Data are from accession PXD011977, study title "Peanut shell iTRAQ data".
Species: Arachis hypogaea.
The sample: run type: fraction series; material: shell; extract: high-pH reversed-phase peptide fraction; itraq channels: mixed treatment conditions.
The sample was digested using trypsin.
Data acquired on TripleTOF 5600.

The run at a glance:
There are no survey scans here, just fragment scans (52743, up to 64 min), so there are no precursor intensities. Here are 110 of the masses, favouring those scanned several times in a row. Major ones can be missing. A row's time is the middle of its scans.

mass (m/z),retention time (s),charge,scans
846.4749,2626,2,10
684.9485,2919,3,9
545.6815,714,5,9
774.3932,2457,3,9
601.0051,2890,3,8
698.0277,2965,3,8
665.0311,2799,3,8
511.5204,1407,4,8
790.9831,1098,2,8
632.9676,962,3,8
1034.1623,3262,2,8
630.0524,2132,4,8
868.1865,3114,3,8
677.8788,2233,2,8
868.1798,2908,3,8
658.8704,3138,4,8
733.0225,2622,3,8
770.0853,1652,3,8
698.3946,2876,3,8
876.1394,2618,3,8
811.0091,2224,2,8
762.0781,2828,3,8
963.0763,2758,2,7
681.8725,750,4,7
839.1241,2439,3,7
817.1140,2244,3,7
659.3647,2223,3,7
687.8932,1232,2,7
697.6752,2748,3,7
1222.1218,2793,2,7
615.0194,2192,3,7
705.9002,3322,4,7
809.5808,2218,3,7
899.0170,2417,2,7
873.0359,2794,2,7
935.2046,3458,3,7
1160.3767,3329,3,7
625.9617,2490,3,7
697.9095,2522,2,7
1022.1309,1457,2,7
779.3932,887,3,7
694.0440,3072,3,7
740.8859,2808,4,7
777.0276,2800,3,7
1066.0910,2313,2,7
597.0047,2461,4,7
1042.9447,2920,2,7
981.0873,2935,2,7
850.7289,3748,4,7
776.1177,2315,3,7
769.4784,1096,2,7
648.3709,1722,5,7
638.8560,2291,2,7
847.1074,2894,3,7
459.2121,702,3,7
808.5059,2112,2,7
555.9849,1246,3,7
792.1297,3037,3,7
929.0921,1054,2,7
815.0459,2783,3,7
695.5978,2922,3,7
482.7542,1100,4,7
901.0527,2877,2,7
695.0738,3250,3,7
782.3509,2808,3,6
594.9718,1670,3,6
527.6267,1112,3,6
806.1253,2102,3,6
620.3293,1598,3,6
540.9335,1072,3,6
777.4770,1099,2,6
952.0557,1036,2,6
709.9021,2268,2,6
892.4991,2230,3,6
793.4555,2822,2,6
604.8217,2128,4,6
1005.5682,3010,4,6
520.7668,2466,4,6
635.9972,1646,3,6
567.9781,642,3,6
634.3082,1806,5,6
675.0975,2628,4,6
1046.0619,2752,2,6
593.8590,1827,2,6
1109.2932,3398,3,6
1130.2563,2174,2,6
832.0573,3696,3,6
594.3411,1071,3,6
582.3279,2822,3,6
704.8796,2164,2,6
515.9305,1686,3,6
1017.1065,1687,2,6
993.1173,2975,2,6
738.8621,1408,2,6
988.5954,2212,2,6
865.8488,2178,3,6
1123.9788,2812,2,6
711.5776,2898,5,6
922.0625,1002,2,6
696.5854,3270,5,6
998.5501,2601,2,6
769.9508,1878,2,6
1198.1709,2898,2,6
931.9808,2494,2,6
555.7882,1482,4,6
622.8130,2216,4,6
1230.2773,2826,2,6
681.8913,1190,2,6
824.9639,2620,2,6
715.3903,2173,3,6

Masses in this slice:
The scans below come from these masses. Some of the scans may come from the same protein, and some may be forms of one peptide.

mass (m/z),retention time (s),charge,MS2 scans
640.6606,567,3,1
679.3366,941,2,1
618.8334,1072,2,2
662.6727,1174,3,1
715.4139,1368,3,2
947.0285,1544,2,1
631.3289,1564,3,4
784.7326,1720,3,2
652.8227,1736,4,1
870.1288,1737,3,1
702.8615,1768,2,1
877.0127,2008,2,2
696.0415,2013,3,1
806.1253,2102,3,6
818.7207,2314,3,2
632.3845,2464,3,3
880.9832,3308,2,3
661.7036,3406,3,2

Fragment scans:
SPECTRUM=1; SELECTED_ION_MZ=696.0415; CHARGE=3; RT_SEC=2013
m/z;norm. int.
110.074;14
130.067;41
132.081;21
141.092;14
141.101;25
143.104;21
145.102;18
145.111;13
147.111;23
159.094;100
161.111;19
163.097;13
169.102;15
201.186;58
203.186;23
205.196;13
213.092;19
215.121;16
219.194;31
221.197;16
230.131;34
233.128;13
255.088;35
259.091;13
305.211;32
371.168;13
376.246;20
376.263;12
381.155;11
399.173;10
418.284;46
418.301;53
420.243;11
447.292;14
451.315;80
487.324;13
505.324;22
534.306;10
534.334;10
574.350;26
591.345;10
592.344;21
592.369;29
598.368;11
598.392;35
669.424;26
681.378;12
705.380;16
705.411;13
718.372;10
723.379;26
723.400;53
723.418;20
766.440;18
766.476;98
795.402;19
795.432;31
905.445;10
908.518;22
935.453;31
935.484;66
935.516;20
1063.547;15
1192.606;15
Call: [iTRAQ8plex]-ISSMPDWAQPAFK[iTRAQ8plex], 0.99
Annotation:
- 451.315: y1
- 598.392: y2
- 669.424: y3
- 766.476: y4
- 418.301: b1
- 505.324: b2
- 592.369: b3
- 723.400: b4
- 935.484: b6
- 1192.606: b8
- 487.324: b2-H2O
- 574.350: b3-H2O
- 705.380: b4-H2O
- 159.094: W immonium
- 305.211: whole tag

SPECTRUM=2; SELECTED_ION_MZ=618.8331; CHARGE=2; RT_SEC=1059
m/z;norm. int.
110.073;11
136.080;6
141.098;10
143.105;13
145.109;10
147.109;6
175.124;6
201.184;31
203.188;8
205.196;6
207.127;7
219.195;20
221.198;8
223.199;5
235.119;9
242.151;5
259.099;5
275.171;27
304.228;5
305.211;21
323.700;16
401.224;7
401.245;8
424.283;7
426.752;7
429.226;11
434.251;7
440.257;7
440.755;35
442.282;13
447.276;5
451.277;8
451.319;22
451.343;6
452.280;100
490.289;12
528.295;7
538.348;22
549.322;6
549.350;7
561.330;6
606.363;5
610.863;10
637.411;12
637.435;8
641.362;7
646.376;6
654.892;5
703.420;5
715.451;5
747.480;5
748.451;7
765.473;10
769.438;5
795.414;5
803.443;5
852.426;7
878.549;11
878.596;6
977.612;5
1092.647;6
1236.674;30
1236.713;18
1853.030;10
Call: [iTRAQ8plex]-EFVDGIPR, 0.85
Annotation:
- 442.282: y4
- 803.443: y7
- 434.251: b1
- 795.414: b4
- 852.426: b5
- 1236.674: prec
- 305.211: whole tag

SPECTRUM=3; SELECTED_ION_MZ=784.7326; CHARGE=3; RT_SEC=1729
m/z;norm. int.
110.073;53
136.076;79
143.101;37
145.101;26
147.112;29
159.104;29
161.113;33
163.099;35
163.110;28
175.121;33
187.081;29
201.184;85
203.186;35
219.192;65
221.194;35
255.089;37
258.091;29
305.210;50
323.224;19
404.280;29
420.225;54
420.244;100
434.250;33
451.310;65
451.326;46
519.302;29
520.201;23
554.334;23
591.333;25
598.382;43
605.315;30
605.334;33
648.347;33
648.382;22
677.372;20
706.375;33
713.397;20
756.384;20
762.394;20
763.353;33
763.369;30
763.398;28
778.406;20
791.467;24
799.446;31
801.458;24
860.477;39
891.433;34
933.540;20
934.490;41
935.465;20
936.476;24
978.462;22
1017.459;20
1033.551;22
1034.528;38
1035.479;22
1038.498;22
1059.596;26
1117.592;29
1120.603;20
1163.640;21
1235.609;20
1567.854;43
Call: [iTRAQ8plex]-DVEDQSGLSPC[Carbamidomethyl]FDFK[iTRAQ8plex], 0.99
Annotation:
- 451.326: y1
- 598.382: y2
- 713.397: y3
- 860.477: y4
- 420.244: b1
- 519.302: b2
- 648.347: b3
- 763.369: b4
- 891.433: b5
- 978.462: b6
- 1035.479: b7
- 1235.609: b9
- 1017.459: b7-H2O
- 305.210: whole tag

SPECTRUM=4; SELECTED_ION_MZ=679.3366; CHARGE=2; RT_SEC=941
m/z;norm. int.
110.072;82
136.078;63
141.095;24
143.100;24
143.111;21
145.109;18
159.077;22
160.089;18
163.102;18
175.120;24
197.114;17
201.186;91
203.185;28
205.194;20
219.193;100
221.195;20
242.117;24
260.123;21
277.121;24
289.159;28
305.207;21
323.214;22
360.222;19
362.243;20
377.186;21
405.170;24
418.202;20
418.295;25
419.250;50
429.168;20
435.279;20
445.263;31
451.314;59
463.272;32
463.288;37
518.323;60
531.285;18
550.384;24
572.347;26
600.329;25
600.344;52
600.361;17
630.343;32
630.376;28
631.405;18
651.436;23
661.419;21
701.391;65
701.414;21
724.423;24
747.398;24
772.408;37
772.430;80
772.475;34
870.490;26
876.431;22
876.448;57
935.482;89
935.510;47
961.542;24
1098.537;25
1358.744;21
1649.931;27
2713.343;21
Call: TGTYYAAVIENR, 0.99
Annotation:
- 175.120: y1
- 289.159: y2
- 418.202: y3
- 531.285: y4
- 701.391: y6
- 772.430: y7
- 935.482: y8
- 1098.537: y9
- 159.077: b2
- 260.123: b3
- 242.117: b3-H2O
- 405.170: b4-H2O
- 136.078: Y immonium

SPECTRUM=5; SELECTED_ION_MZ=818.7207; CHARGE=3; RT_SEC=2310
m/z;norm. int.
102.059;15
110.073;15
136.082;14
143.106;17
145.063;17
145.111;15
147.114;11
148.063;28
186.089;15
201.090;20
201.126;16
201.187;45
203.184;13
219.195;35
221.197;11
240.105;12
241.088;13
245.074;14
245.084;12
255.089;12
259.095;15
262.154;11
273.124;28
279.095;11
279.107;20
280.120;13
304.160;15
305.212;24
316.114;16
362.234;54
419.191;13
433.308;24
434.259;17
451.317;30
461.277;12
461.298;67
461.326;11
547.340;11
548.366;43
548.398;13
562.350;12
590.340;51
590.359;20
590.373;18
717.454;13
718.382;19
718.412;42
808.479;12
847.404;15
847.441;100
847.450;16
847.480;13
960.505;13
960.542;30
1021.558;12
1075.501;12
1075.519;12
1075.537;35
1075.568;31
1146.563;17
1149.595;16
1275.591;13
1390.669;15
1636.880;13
Call: [iTRAQ8plex]-GVEQELDAEDEAEALSGQME, 0.90
Annotation:
- 148.063: y1
- 362.234: b1
- 461.298: b2
- 590.340: b3
- 718.412: b4
- 847.450: b5
- 960.542: b6
- 1075.568: b7
- 1390.669: b10
- 433.308: a2
- 562.350: a3
- 316.114: internal-DAE
- 305.212: whole tag

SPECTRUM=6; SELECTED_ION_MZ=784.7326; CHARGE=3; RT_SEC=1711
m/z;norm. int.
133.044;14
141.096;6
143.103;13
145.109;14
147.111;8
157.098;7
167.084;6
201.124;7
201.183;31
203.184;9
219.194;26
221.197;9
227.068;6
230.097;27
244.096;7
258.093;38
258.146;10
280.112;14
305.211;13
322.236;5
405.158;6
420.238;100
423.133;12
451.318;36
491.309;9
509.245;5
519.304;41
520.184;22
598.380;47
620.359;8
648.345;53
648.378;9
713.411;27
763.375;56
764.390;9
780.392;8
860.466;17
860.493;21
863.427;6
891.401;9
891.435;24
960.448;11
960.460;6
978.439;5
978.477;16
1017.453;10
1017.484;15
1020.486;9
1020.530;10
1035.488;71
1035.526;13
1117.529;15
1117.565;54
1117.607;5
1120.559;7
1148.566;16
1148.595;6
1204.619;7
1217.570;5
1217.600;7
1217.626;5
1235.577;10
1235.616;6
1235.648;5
Same precursor as scan 3 and at about the same time. The peaks in common include scan 3's b5, b6, b7, b9, y1, y2, y3 and y4.
Call: [iTRAQ8plex]-DVEDQSGLSPC[Carbamidomethyl]FDFK[iTRAQ8plex], 0.99
Annotation:
- 451.318: y1
- 598.380: y2
- 713.411: y3
- 860.493: y4
- 1020.530: y5
- 1117.565: y6
- 1204.619: y7
- 420.238: b1
- 519.304: b2
- 648.345: b3
- 763.375: b4
- 891.435: b5
- 978.477: b6
- 1035.488: b7
- 1148.566: b8
- 1235.616: b9
- 960.460: b6-H2O
- 1017.484: b7-H2O
- 1217.600: b9-H2O
- 491.309: a2
- 620.359: a3
- 201.124: internal-LS
- 258.146: internal-SGL
- 405.158: internal-PC[Carbamidomethyl]F
- 423.133: internal-C[Carbamidomethyl]FD
- 520.184: internal-PC[Carbamidomethyl]FD
- 133.044: C(cam) immonium
- 305.211: whole tag

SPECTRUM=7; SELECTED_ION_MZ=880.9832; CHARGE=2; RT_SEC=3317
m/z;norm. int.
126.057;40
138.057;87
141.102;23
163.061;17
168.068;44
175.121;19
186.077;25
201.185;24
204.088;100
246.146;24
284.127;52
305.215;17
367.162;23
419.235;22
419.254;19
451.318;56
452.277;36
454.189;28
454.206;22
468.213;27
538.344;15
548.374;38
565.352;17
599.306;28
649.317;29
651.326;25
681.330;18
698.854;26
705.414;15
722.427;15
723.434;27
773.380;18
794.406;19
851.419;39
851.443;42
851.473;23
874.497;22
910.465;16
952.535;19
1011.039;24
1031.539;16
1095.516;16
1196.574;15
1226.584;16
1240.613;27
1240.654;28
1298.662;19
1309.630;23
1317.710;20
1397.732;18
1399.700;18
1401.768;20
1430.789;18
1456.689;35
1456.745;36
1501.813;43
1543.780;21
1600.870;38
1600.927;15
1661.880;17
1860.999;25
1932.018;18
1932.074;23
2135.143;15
Call: [iTRAQ8plex]-FLTEDGLFDMIR, 0.90
Annotation:
- 175.121: y1
- 419.235: y3
- 681.330: y5
- 794.406: y6
- 851.443: y7
- 1095.516: y9
- 1196.574: y10
- 1309.630: y11
- 452.277: b1
- 565.352: b2
- 910.465: b5

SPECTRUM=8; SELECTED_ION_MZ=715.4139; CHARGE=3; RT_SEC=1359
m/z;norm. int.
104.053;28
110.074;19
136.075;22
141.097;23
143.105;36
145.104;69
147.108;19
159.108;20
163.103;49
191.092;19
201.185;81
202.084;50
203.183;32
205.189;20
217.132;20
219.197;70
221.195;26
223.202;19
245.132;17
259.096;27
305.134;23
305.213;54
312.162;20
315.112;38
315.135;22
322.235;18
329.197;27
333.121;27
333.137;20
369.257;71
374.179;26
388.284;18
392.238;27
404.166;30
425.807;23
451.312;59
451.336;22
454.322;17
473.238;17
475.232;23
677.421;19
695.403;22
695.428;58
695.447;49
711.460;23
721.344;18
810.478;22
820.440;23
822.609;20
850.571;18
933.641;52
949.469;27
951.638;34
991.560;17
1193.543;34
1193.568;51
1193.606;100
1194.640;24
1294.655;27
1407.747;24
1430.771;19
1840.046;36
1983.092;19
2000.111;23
Call: [iTRAQ8plex]-K[iTRAQ8plex]LTPFEVTQYGPR, 0.99
Annotation:
- 329.197: y3
- 820.440: y7
- 949.469: y8
- 1193.606: y10
- 1294.655: y11
- 1407.747: y12
- 369.257: b1++
- 425.807: b2++
- 951.638: b3
- 312.162: y3-NH3
- 475.232: y4-NH3
- 933.641: b3-H2O
- 822.609: a2
- 136.075: Y immonium
- 305.213: whole tag

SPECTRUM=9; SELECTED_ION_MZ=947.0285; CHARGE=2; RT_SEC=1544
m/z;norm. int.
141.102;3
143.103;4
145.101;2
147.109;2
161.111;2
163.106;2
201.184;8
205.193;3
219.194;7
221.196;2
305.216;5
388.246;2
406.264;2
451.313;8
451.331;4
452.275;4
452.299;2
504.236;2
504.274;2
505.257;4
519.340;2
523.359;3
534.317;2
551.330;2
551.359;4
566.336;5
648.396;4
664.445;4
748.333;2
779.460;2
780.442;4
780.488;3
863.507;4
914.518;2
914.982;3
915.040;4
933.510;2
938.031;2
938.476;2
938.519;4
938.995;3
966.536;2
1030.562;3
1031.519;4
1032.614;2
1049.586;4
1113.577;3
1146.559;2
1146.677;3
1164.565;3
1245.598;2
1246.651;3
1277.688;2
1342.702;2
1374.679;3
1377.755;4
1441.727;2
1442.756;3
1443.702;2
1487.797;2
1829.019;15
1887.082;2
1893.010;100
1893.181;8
Call: [iTRAQ8plex]-FVLDGEM[Oxidation]TIDK[iTRAQ8plex] picked at isotope +1, 0.70
Annotation:
- 451.313: y1
- 566.336: y2
- 780.488: y4
- 1113.577: y7
- 452.275: b1
- 551.359: b2
- 664.445: b3
- 779.460: b4
- 1441.727: b10
- 1277.688: y9-CH4SO
- 523.359: a2
- 914.518: prec-CH4SO++

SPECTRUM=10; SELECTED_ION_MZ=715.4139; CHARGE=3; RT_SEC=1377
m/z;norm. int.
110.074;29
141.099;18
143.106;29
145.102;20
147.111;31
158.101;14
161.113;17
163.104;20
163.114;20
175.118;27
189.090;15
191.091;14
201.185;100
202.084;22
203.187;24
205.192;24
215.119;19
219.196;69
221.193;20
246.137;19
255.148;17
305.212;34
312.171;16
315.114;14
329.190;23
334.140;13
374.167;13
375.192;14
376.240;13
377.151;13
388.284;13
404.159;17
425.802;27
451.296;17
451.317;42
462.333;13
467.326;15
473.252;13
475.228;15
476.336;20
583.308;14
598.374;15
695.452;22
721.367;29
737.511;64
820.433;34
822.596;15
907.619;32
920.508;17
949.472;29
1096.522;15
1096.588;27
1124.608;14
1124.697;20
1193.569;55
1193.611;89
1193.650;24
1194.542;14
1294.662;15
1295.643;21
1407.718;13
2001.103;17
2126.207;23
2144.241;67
Same precursor as scan 8 and at about the same time. The peaks in common include that scan's b2++, y3, y7, y8, y10, y11 and y12.
Call: [iTRAQ8plex]-K[iTRAQ8plex]LTPFEVTQYGPR, 0.99
Annotation:
- 175.118: y1
- 329.190: y3
- 721.367: y6
- 820.433: y7
- 949.472: y8
- 1096.522: y9
- 1193.611: y10
- 1294.662: y11
- 1407.718: y12
- 737.511: b1
- 425.802: b2++
- 255.148: y2-NH3
- 312.171: y3-NH3
- 475.228: y4-NH3
- 467.326: b3-H2O++
- 822.596: a2
- 2144.241: prec
- 305.212: whole tag

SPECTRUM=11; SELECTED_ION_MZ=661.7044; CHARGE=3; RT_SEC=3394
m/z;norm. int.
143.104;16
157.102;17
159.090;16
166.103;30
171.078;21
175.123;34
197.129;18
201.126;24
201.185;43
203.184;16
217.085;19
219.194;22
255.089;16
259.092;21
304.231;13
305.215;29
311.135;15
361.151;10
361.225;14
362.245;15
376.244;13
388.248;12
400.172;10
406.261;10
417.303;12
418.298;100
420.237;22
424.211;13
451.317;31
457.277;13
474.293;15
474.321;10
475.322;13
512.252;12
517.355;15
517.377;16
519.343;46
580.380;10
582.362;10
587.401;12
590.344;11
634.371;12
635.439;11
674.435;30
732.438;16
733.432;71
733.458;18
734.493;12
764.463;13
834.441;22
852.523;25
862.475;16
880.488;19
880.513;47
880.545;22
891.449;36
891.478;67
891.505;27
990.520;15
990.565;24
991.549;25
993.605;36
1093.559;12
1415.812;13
Call: [iTRAQ8plex]-IVTDFLVGC[Carbamidomethyl]SILSVR, 0.99
Annotation:
- 361.225: y3
- 834.441: y7
- 891.478: y8
- 418.298: b1
- 517.355: b2
- 733.432: b4
- 880.513: b5
- 993.605: b6
- 457.277: y4-NH3
- 305.215: whole tag

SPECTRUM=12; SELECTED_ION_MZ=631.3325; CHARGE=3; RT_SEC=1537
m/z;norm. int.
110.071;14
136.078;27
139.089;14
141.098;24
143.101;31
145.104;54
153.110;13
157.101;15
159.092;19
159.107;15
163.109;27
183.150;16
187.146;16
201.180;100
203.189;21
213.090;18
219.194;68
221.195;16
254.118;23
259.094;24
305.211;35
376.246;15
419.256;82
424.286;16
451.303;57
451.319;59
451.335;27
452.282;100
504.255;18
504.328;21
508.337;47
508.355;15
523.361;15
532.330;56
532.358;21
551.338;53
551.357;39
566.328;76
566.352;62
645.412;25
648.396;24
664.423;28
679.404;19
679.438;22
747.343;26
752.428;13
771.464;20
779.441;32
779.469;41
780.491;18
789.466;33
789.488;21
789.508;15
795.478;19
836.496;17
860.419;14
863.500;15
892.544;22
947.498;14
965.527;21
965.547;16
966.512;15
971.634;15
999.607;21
Call: [iTRAQ8plex]-FVLDGEM[Oxidation]TIDK[iTRAQ8plex], 0.99
Annotation:
- 451.319: y1
- 566.352: y2
- 679.438: y3
- 780.491: y4
- 452.282: b1
- 551.357: b2
- 664.423: b3
- 779.469: b4
- 836.496: b5
- 965.527: b6
- 947.498: b6-H2O
- 424.286: a1
- 523.361: a2

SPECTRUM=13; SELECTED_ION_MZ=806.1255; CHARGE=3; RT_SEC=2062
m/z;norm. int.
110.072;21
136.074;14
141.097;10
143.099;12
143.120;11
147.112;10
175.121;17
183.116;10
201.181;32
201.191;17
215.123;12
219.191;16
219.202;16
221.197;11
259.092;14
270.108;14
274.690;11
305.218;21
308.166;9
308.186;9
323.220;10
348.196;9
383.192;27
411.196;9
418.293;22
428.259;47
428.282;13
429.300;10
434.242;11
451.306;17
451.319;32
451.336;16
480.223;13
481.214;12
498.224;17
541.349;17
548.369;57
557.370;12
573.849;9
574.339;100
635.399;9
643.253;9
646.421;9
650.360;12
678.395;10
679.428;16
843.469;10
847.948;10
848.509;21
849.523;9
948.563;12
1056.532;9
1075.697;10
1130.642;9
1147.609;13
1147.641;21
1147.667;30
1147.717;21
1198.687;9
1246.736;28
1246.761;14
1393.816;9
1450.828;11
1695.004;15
Call: [iTRAQ8plex]-LRPTLFDVFGEDSSPK[iTRAQ8plex], 0.99
Annotation:
- 451.319: y1
- 548.369: y2
- 274.690: y2++
- 635.399: y3
- 418.293: b1
- 1147.667: b7
- 574.339: b7++
- 1246.736: b8
- 1393.816: b9
- 1450.828: b10
- 847.948: b12++
- 557.370: b2-NH3
- 1130.642: b7-NH3

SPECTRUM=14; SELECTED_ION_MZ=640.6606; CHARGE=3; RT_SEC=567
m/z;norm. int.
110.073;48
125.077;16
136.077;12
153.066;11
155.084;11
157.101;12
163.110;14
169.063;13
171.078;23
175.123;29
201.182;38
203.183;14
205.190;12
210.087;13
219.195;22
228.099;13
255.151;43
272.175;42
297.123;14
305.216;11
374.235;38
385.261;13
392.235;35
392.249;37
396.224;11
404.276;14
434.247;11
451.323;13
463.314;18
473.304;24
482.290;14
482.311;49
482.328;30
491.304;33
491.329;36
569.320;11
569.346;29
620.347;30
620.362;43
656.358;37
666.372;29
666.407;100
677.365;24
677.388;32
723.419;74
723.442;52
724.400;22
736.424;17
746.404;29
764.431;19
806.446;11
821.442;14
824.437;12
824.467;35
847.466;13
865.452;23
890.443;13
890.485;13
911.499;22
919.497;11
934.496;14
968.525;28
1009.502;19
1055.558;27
Call: [iTRAQ8plex]-SVEGSTSGSTGPSPLPR, 0.99
Annotation:
- 175.123: y1
- 272.175: y2
- 385.261: y3
- 482.311: y4
- 569.346: y5
- 666.407: y6
- 723.419: y7
- 824.467: y8
- 911.499: y9
- 968.525: y10
- 1055.558: y11
- 392.249: b1
- 620.362: b3
- 677.388: b4
- 764.431: b5
- 865.452: b6
- 1009.502: b8
- 255.151: y2-NH3
- 806.446: y8-H2O
- 473.304: b2-H2O
- 746.404: b5-H2O
- 847.466: b6-H2O
- 934.496: b7-H2O
- 463.314: a2
- 736.424: a5
- 305.216: whole tag

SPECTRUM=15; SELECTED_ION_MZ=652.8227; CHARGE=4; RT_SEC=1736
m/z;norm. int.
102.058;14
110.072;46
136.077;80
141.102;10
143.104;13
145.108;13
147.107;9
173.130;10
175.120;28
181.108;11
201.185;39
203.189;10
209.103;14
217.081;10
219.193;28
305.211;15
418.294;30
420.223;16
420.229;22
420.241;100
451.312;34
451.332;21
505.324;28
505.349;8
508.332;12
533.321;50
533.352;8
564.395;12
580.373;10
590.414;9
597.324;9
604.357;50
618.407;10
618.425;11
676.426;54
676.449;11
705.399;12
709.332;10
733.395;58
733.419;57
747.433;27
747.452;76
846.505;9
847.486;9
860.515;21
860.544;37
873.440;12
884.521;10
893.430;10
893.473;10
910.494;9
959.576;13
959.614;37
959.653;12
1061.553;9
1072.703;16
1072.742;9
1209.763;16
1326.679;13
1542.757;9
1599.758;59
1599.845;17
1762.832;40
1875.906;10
Call: [iTRAQ8plex]-DIAELYGSESSLEAIEEHRR, 0.99
Annotation:
- 175.120: y1
- 597.324: y4
- 420.229: y6++
- 910.494: y7
- 1326.679: y11
- 1542.757: y13
- 1599.758: y14
- 1762.832: y15
- 1875.906: y16
- 420.241: b1
- 533.321: b2
- 604.357: b3
- 733.395: b4
- 709.332: y5-NH3
- 893.473: y7-NH3
- 505.324: a2
- 217.081: internal-SE
- 110.072: H immonium
- 136.077: Y immonium
- 305.211: whole tag

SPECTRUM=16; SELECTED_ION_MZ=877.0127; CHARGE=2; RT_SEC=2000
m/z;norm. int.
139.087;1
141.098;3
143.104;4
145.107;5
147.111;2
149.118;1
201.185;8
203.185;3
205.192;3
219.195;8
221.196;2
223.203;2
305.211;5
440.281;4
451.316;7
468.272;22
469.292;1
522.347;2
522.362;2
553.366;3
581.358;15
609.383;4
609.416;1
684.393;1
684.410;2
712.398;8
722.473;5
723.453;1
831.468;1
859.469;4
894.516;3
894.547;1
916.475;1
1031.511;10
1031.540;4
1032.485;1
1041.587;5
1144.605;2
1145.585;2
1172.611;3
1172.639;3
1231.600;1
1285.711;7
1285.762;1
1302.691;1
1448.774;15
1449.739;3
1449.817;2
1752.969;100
Call: [iTRAQ8plex]-YLMFGDISAK[iTRAQ8plex], 0.99
Annotation:
- 451.316: y1
- 522.362: y2
- 609.383: y3
- 722.473: y4
- 894.516: y6
- 1041.587: y7
- 1172.639: y8
- 1285.711: y9
- 468.272: b1
- 581.358: b2
- 712.398: b3
- 859.469: b4
- 916.475: b5
- 1031.511: b6
- 1144.605: b7
- 1302.691: b9
- 440.281: a1
- 553.366: a2
- 684.410: a3
- 831.468: a4
- 1752.969: prec
- 305.211: whole tag

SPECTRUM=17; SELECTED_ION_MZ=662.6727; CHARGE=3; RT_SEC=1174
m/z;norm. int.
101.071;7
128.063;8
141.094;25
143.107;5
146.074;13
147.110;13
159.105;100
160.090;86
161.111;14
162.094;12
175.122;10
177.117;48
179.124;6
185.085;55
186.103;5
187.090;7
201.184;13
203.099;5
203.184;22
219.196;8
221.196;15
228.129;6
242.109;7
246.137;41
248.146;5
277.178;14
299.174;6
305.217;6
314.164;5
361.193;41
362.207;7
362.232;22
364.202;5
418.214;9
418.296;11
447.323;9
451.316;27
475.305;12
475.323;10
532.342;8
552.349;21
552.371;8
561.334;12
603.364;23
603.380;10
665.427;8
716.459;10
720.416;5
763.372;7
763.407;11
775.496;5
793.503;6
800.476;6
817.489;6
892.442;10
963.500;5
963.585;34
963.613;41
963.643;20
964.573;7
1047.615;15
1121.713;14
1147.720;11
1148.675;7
Call: [iTRAQ8plex]-LNTSSSSLESDSSLVR, 0.90
Annotation:
- 175.122: y1
- 561.334: y5
- 763.407: y7
- 892.442: y8
- 418.296: b1
- 532.342: b2
- 720.416: b4
- 963.500: b7-H2O
- 305.217: whole tag

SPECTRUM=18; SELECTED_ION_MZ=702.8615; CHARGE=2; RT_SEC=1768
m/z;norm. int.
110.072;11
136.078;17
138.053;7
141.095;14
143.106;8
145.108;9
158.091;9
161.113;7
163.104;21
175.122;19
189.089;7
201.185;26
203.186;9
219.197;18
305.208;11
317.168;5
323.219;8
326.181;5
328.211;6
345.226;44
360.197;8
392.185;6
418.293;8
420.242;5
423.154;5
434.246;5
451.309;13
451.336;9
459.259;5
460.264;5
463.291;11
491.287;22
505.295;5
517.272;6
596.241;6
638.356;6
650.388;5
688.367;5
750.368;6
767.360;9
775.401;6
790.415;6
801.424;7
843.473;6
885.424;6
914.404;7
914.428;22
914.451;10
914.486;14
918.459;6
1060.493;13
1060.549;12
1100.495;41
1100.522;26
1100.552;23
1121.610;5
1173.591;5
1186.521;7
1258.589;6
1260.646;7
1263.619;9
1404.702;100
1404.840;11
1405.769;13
Call: [iTRAQ8plex]-WFYSGDIGR, 0.99
Annotation:
- 175.122: y1
- 345.226: y3
- 517.272: y5
- 767.360: y7
- 914.428: y8
- 491.287: b1
- 638.356: b2
- 801.424: b3
- 1060.493: b6
- 1173.591: b7
- 158.091: y1-NH3
- 463.291: a1
- 136.078: Y immonium

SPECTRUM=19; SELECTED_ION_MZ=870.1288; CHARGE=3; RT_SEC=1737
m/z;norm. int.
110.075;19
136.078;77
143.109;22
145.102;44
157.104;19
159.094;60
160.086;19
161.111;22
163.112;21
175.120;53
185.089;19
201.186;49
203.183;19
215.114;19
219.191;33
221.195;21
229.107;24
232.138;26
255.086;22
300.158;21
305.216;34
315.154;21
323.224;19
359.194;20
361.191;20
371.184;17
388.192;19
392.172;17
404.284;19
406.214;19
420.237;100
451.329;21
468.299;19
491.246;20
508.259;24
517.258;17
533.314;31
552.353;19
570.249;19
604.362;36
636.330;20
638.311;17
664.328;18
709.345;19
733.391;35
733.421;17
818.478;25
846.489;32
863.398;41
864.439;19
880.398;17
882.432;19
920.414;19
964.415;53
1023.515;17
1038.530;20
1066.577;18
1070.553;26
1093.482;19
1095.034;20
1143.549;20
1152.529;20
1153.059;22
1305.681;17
Same neutral mass as scan 15, in a different charge state and at about the same time. The peaks in common include that scan's b1, b2, b3, b4 and y1.
Call: [iTRAQ8plex]-DIAELYGSESSLEAIEEHRR, 0.90
Annotation:
- 175.120: y1
- 1095.034: y19++
- 420.237: b1
- 533.314: b2
- 604.362: b3
- 733.391: b4
- 846.489: b5
- 1066.577: b7
- 709.345: y5-NH3
- 864.439: prec-NH3+++
- 136.078: Y immonium

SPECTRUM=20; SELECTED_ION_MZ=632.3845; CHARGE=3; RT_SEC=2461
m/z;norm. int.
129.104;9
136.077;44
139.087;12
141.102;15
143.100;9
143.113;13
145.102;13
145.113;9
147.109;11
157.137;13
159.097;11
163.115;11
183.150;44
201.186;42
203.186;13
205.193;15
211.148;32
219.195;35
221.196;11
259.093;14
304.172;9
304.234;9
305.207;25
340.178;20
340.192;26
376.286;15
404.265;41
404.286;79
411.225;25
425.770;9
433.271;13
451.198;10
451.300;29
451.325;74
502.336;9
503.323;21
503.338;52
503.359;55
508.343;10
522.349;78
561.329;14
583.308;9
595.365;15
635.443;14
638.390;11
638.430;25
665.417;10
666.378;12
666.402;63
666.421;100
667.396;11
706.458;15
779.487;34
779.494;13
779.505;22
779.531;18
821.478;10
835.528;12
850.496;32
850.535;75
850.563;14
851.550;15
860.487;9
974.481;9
Call: [iTRAQ8plex]-VVYIAPIEALAK[iTRAQ8plex], 0.99
Annotation:
- 451.325: y1
- 522.349: y2
- 635.443: y3
- 835.528: y5
- 404.286: b1
- 503.359: b2
- 666.421: b3
- 779.494: b4
- 850.535: b5
- 376.286: a1
- 638.430: a3
- 340.192: internal-PIE
- 136.077: Y immonium

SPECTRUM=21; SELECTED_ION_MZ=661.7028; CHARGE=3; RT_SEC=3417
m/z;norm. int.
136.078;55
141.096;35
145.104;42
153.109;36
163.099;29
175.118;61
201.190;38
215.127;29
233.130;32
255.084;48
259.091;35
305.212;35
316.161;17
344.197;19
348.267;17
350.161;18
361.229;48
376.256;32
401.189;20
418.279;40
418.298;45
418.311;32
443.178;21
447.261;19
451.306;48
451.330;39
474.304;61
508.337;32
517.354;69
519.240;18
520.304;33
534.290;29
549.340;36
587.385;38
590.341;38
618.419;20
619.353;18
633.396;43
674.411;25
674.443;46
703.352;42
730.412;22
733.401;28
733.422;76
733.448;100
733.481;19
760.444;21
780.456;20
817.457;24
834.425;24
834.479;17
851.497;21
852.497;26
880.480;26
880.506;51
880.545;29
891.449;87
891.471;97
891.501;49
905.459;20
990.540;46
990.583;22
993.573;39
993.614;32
Same precursor as scan 11 and at about the same time. The peaks in common include scan 11's b1, b4, b5 and y8.
Call: [iTRAQ8plex]-IVTDFLVGC[Carbamidomethyl]SILSVR, 0.99
Annotation:
- 175.118: y1
- 474.304: y4
- 587.385: y5
- 674.411: y6
- 891.471: y8
- 990.540: y9
- 418.298: b1
- 618.419: b3
- 733.448: b4
- 880.506: b5
- 993.573: b6
- 344.197: y3-NH3
- 305.212: whole tag

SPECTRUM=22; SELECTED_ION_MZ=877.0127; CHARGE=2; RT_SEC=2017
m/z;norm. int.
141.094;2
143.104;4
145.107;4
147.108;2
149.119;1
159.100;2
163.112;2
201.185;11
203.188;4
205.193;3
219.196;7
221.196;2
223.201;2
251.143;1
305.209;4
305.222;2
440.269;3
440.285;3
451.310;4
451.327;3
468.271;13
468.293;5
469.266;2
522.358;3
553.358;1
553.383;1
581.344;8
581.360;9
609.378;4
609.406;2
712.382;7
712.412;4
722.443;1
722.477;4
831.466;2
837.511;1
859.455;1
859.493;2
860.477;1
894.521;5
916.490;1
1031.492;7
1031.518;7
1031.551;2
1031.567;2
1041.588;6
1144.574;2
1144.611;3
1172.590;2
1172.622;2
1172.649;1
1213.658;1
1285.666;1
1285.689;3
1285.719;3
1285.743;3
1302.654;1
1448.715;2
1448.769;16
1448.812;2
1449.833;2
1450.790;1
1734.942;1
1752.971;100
The same precursor as scan 16 and at about the same time. The peaks in common include that scan's y1, y2, y3, y4, y6, y7, y8 and y9.
Call: [iTRAQ8plex]-YLMFGDISAK[iTRAQ8plex], 0.99
Annotation:
- 451.310: y1
- 522.358: y2
- 609.378: y3
- 722.477: y4
- 837.511: y5
- 894.521: y6
- 1041.588: y7
- 1172.622: y8
- 1285.719: y9
- 468.271: b1
- 581.360: b2
- 712.412: b3
- 859.455: b4
- 916.490: b5
- 1031.518: b6
- 1144.611: b7
- 1302.654: b9
- 440.285: a1
- 553.358: a2
- 1752.971: prec

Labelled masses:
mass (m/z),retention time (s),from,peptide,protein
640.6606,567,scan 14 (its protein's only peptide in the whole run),[iTRAQ8plex]-SVEGSTSGSTGPSPLPR,Protein NAP1 (A0A445DHC9) (rests on one peptide)
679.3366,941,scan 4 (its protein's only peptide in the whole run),TGTYYAAVIENR,type I protein arginine methyltransferase (A0A445DIK1) (rests on one peptide)
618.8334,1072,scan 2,[iTRAQ8plex]-EFVDGIPR,Peptidase C14 caspase domain-containing protein (A0A445AYU9)
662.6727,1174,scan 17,[iTRAQ8plex]-LNTSSSSLESDSSLVR,GS catalytic domain-containing protein (A0A445E722)
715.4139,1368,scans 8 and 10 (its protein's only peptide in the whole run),[iTRAQ8plex]-K[iTRAQ8plex]LTPFEVTQYGPR,Tocopherol cyclase (A0A445B4E1) (rests on one peptide)
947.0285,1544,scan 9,[iTRAQ8plex]-FVLDGEM[Oxidation]TIDK[iTRAQ8plex] picked at isotope +1 (uncertain),"Protein disulfide-isomerase (A0A444Y833), if the peptide is right"
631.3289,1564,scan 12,[iTRAQ8plex]-FVLDGEM[Oxidation]TIDK[iTRAQ8plex],Protein disulfide-isomerase (A0A444Y833)
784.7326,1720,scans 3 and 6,[iTRAQ8plex]-DVEDQSGLSPC[Carbamidomethyl]FDFK[iTRAQ8plex],Peptidase A1 domain-containing protein (A0A444YPT7)
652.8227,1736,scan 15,[iTRAQ8plex]-DIAELYGSESSLEAIEEHRR,GS catalytic domain-containing protein (A0A445E722)
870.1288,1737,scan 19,[iTRAQ8plex]-DIAELYGSESSLEAIEEHRR,GS catalytic domain-containing protein (A0A445E722)
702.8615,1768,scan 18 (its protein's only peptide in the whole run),[iTRAQ8plex]-WFYSGDIGR,AMP-dependent synthetase/ligase domain-containing protein (A0A445CFV8) (rests on one peptide)
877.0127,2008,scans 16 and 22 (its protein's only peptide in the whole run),[iTRAQ8plex]-YLMFGDISAK[iTRAQ8plex],Aldehyde dehydrogenase domain-containing protein (A0A445B037) (rests on one peptide)
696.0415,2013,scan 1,[iTRAQ8plex]-ISSMPDWAQPAFK[iTRAQ8plex],RNA helicase (A0A445E8L3)
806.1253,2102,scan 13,[iTRAQ8plex]-LRPTLFDVFGEDSSPK[iTRAQ8plex],Peptidase C14 caspase domain-containing protein (A0A445AYU9)
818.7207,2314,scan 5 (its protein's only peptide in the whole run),[iTRAQ8plex]-GVEQELDAEDEAEALSGQME,NifU-like protein 4 (A0A444XU50) (rests on one peptide)
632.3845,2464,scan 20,[iTRAQ8plex]-VVYIAPIEALAK[iTRAQ8plex],RNA helicase (A0A445E8L3)
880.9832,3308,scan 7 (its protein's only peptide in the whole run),[iTRAQ8plex]-FLTEDGLFDMIR,Replication factor C subunit 1 (A0A445E1D9) (rests on one peptide)
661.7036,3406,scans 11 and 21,[iTRAQ8plex]-IVTDFLVGC[Carbamidomethyl]SILSVR,Peptidase A1 domain-containing protein (A0A444YPT7)

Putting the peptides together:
- Scans 1 and 20: 2 peptides of RNA helicase (Ahy_A02g005841, A0A445E8L3). These scans cover residues 497-509 and 1484-1495 of its 2252 residues.
- Scans 2 and 13: 2 peptides of Peptidase C14 caspase domain-containing protein (Ahy_B01g056446, A0A445AYU9). These scans cover residues 121-128 and 251-266 of its 421 residues.
- Scans 3, 6, 11 and 21: 2 peptides of Peptidase A1 domain-containing protein (Ahy_B06g083475, A0A444YPT7). These scans cover residues 210-224 and 368-382 of its 472 residues.
- Scans 15, 17 and 19: 2 peptides of GS catalytic domain-containing protein (Ahy_A02g005534, A0A445E722). These scans cover residues 59-78 and 386-401 of its 828 residues.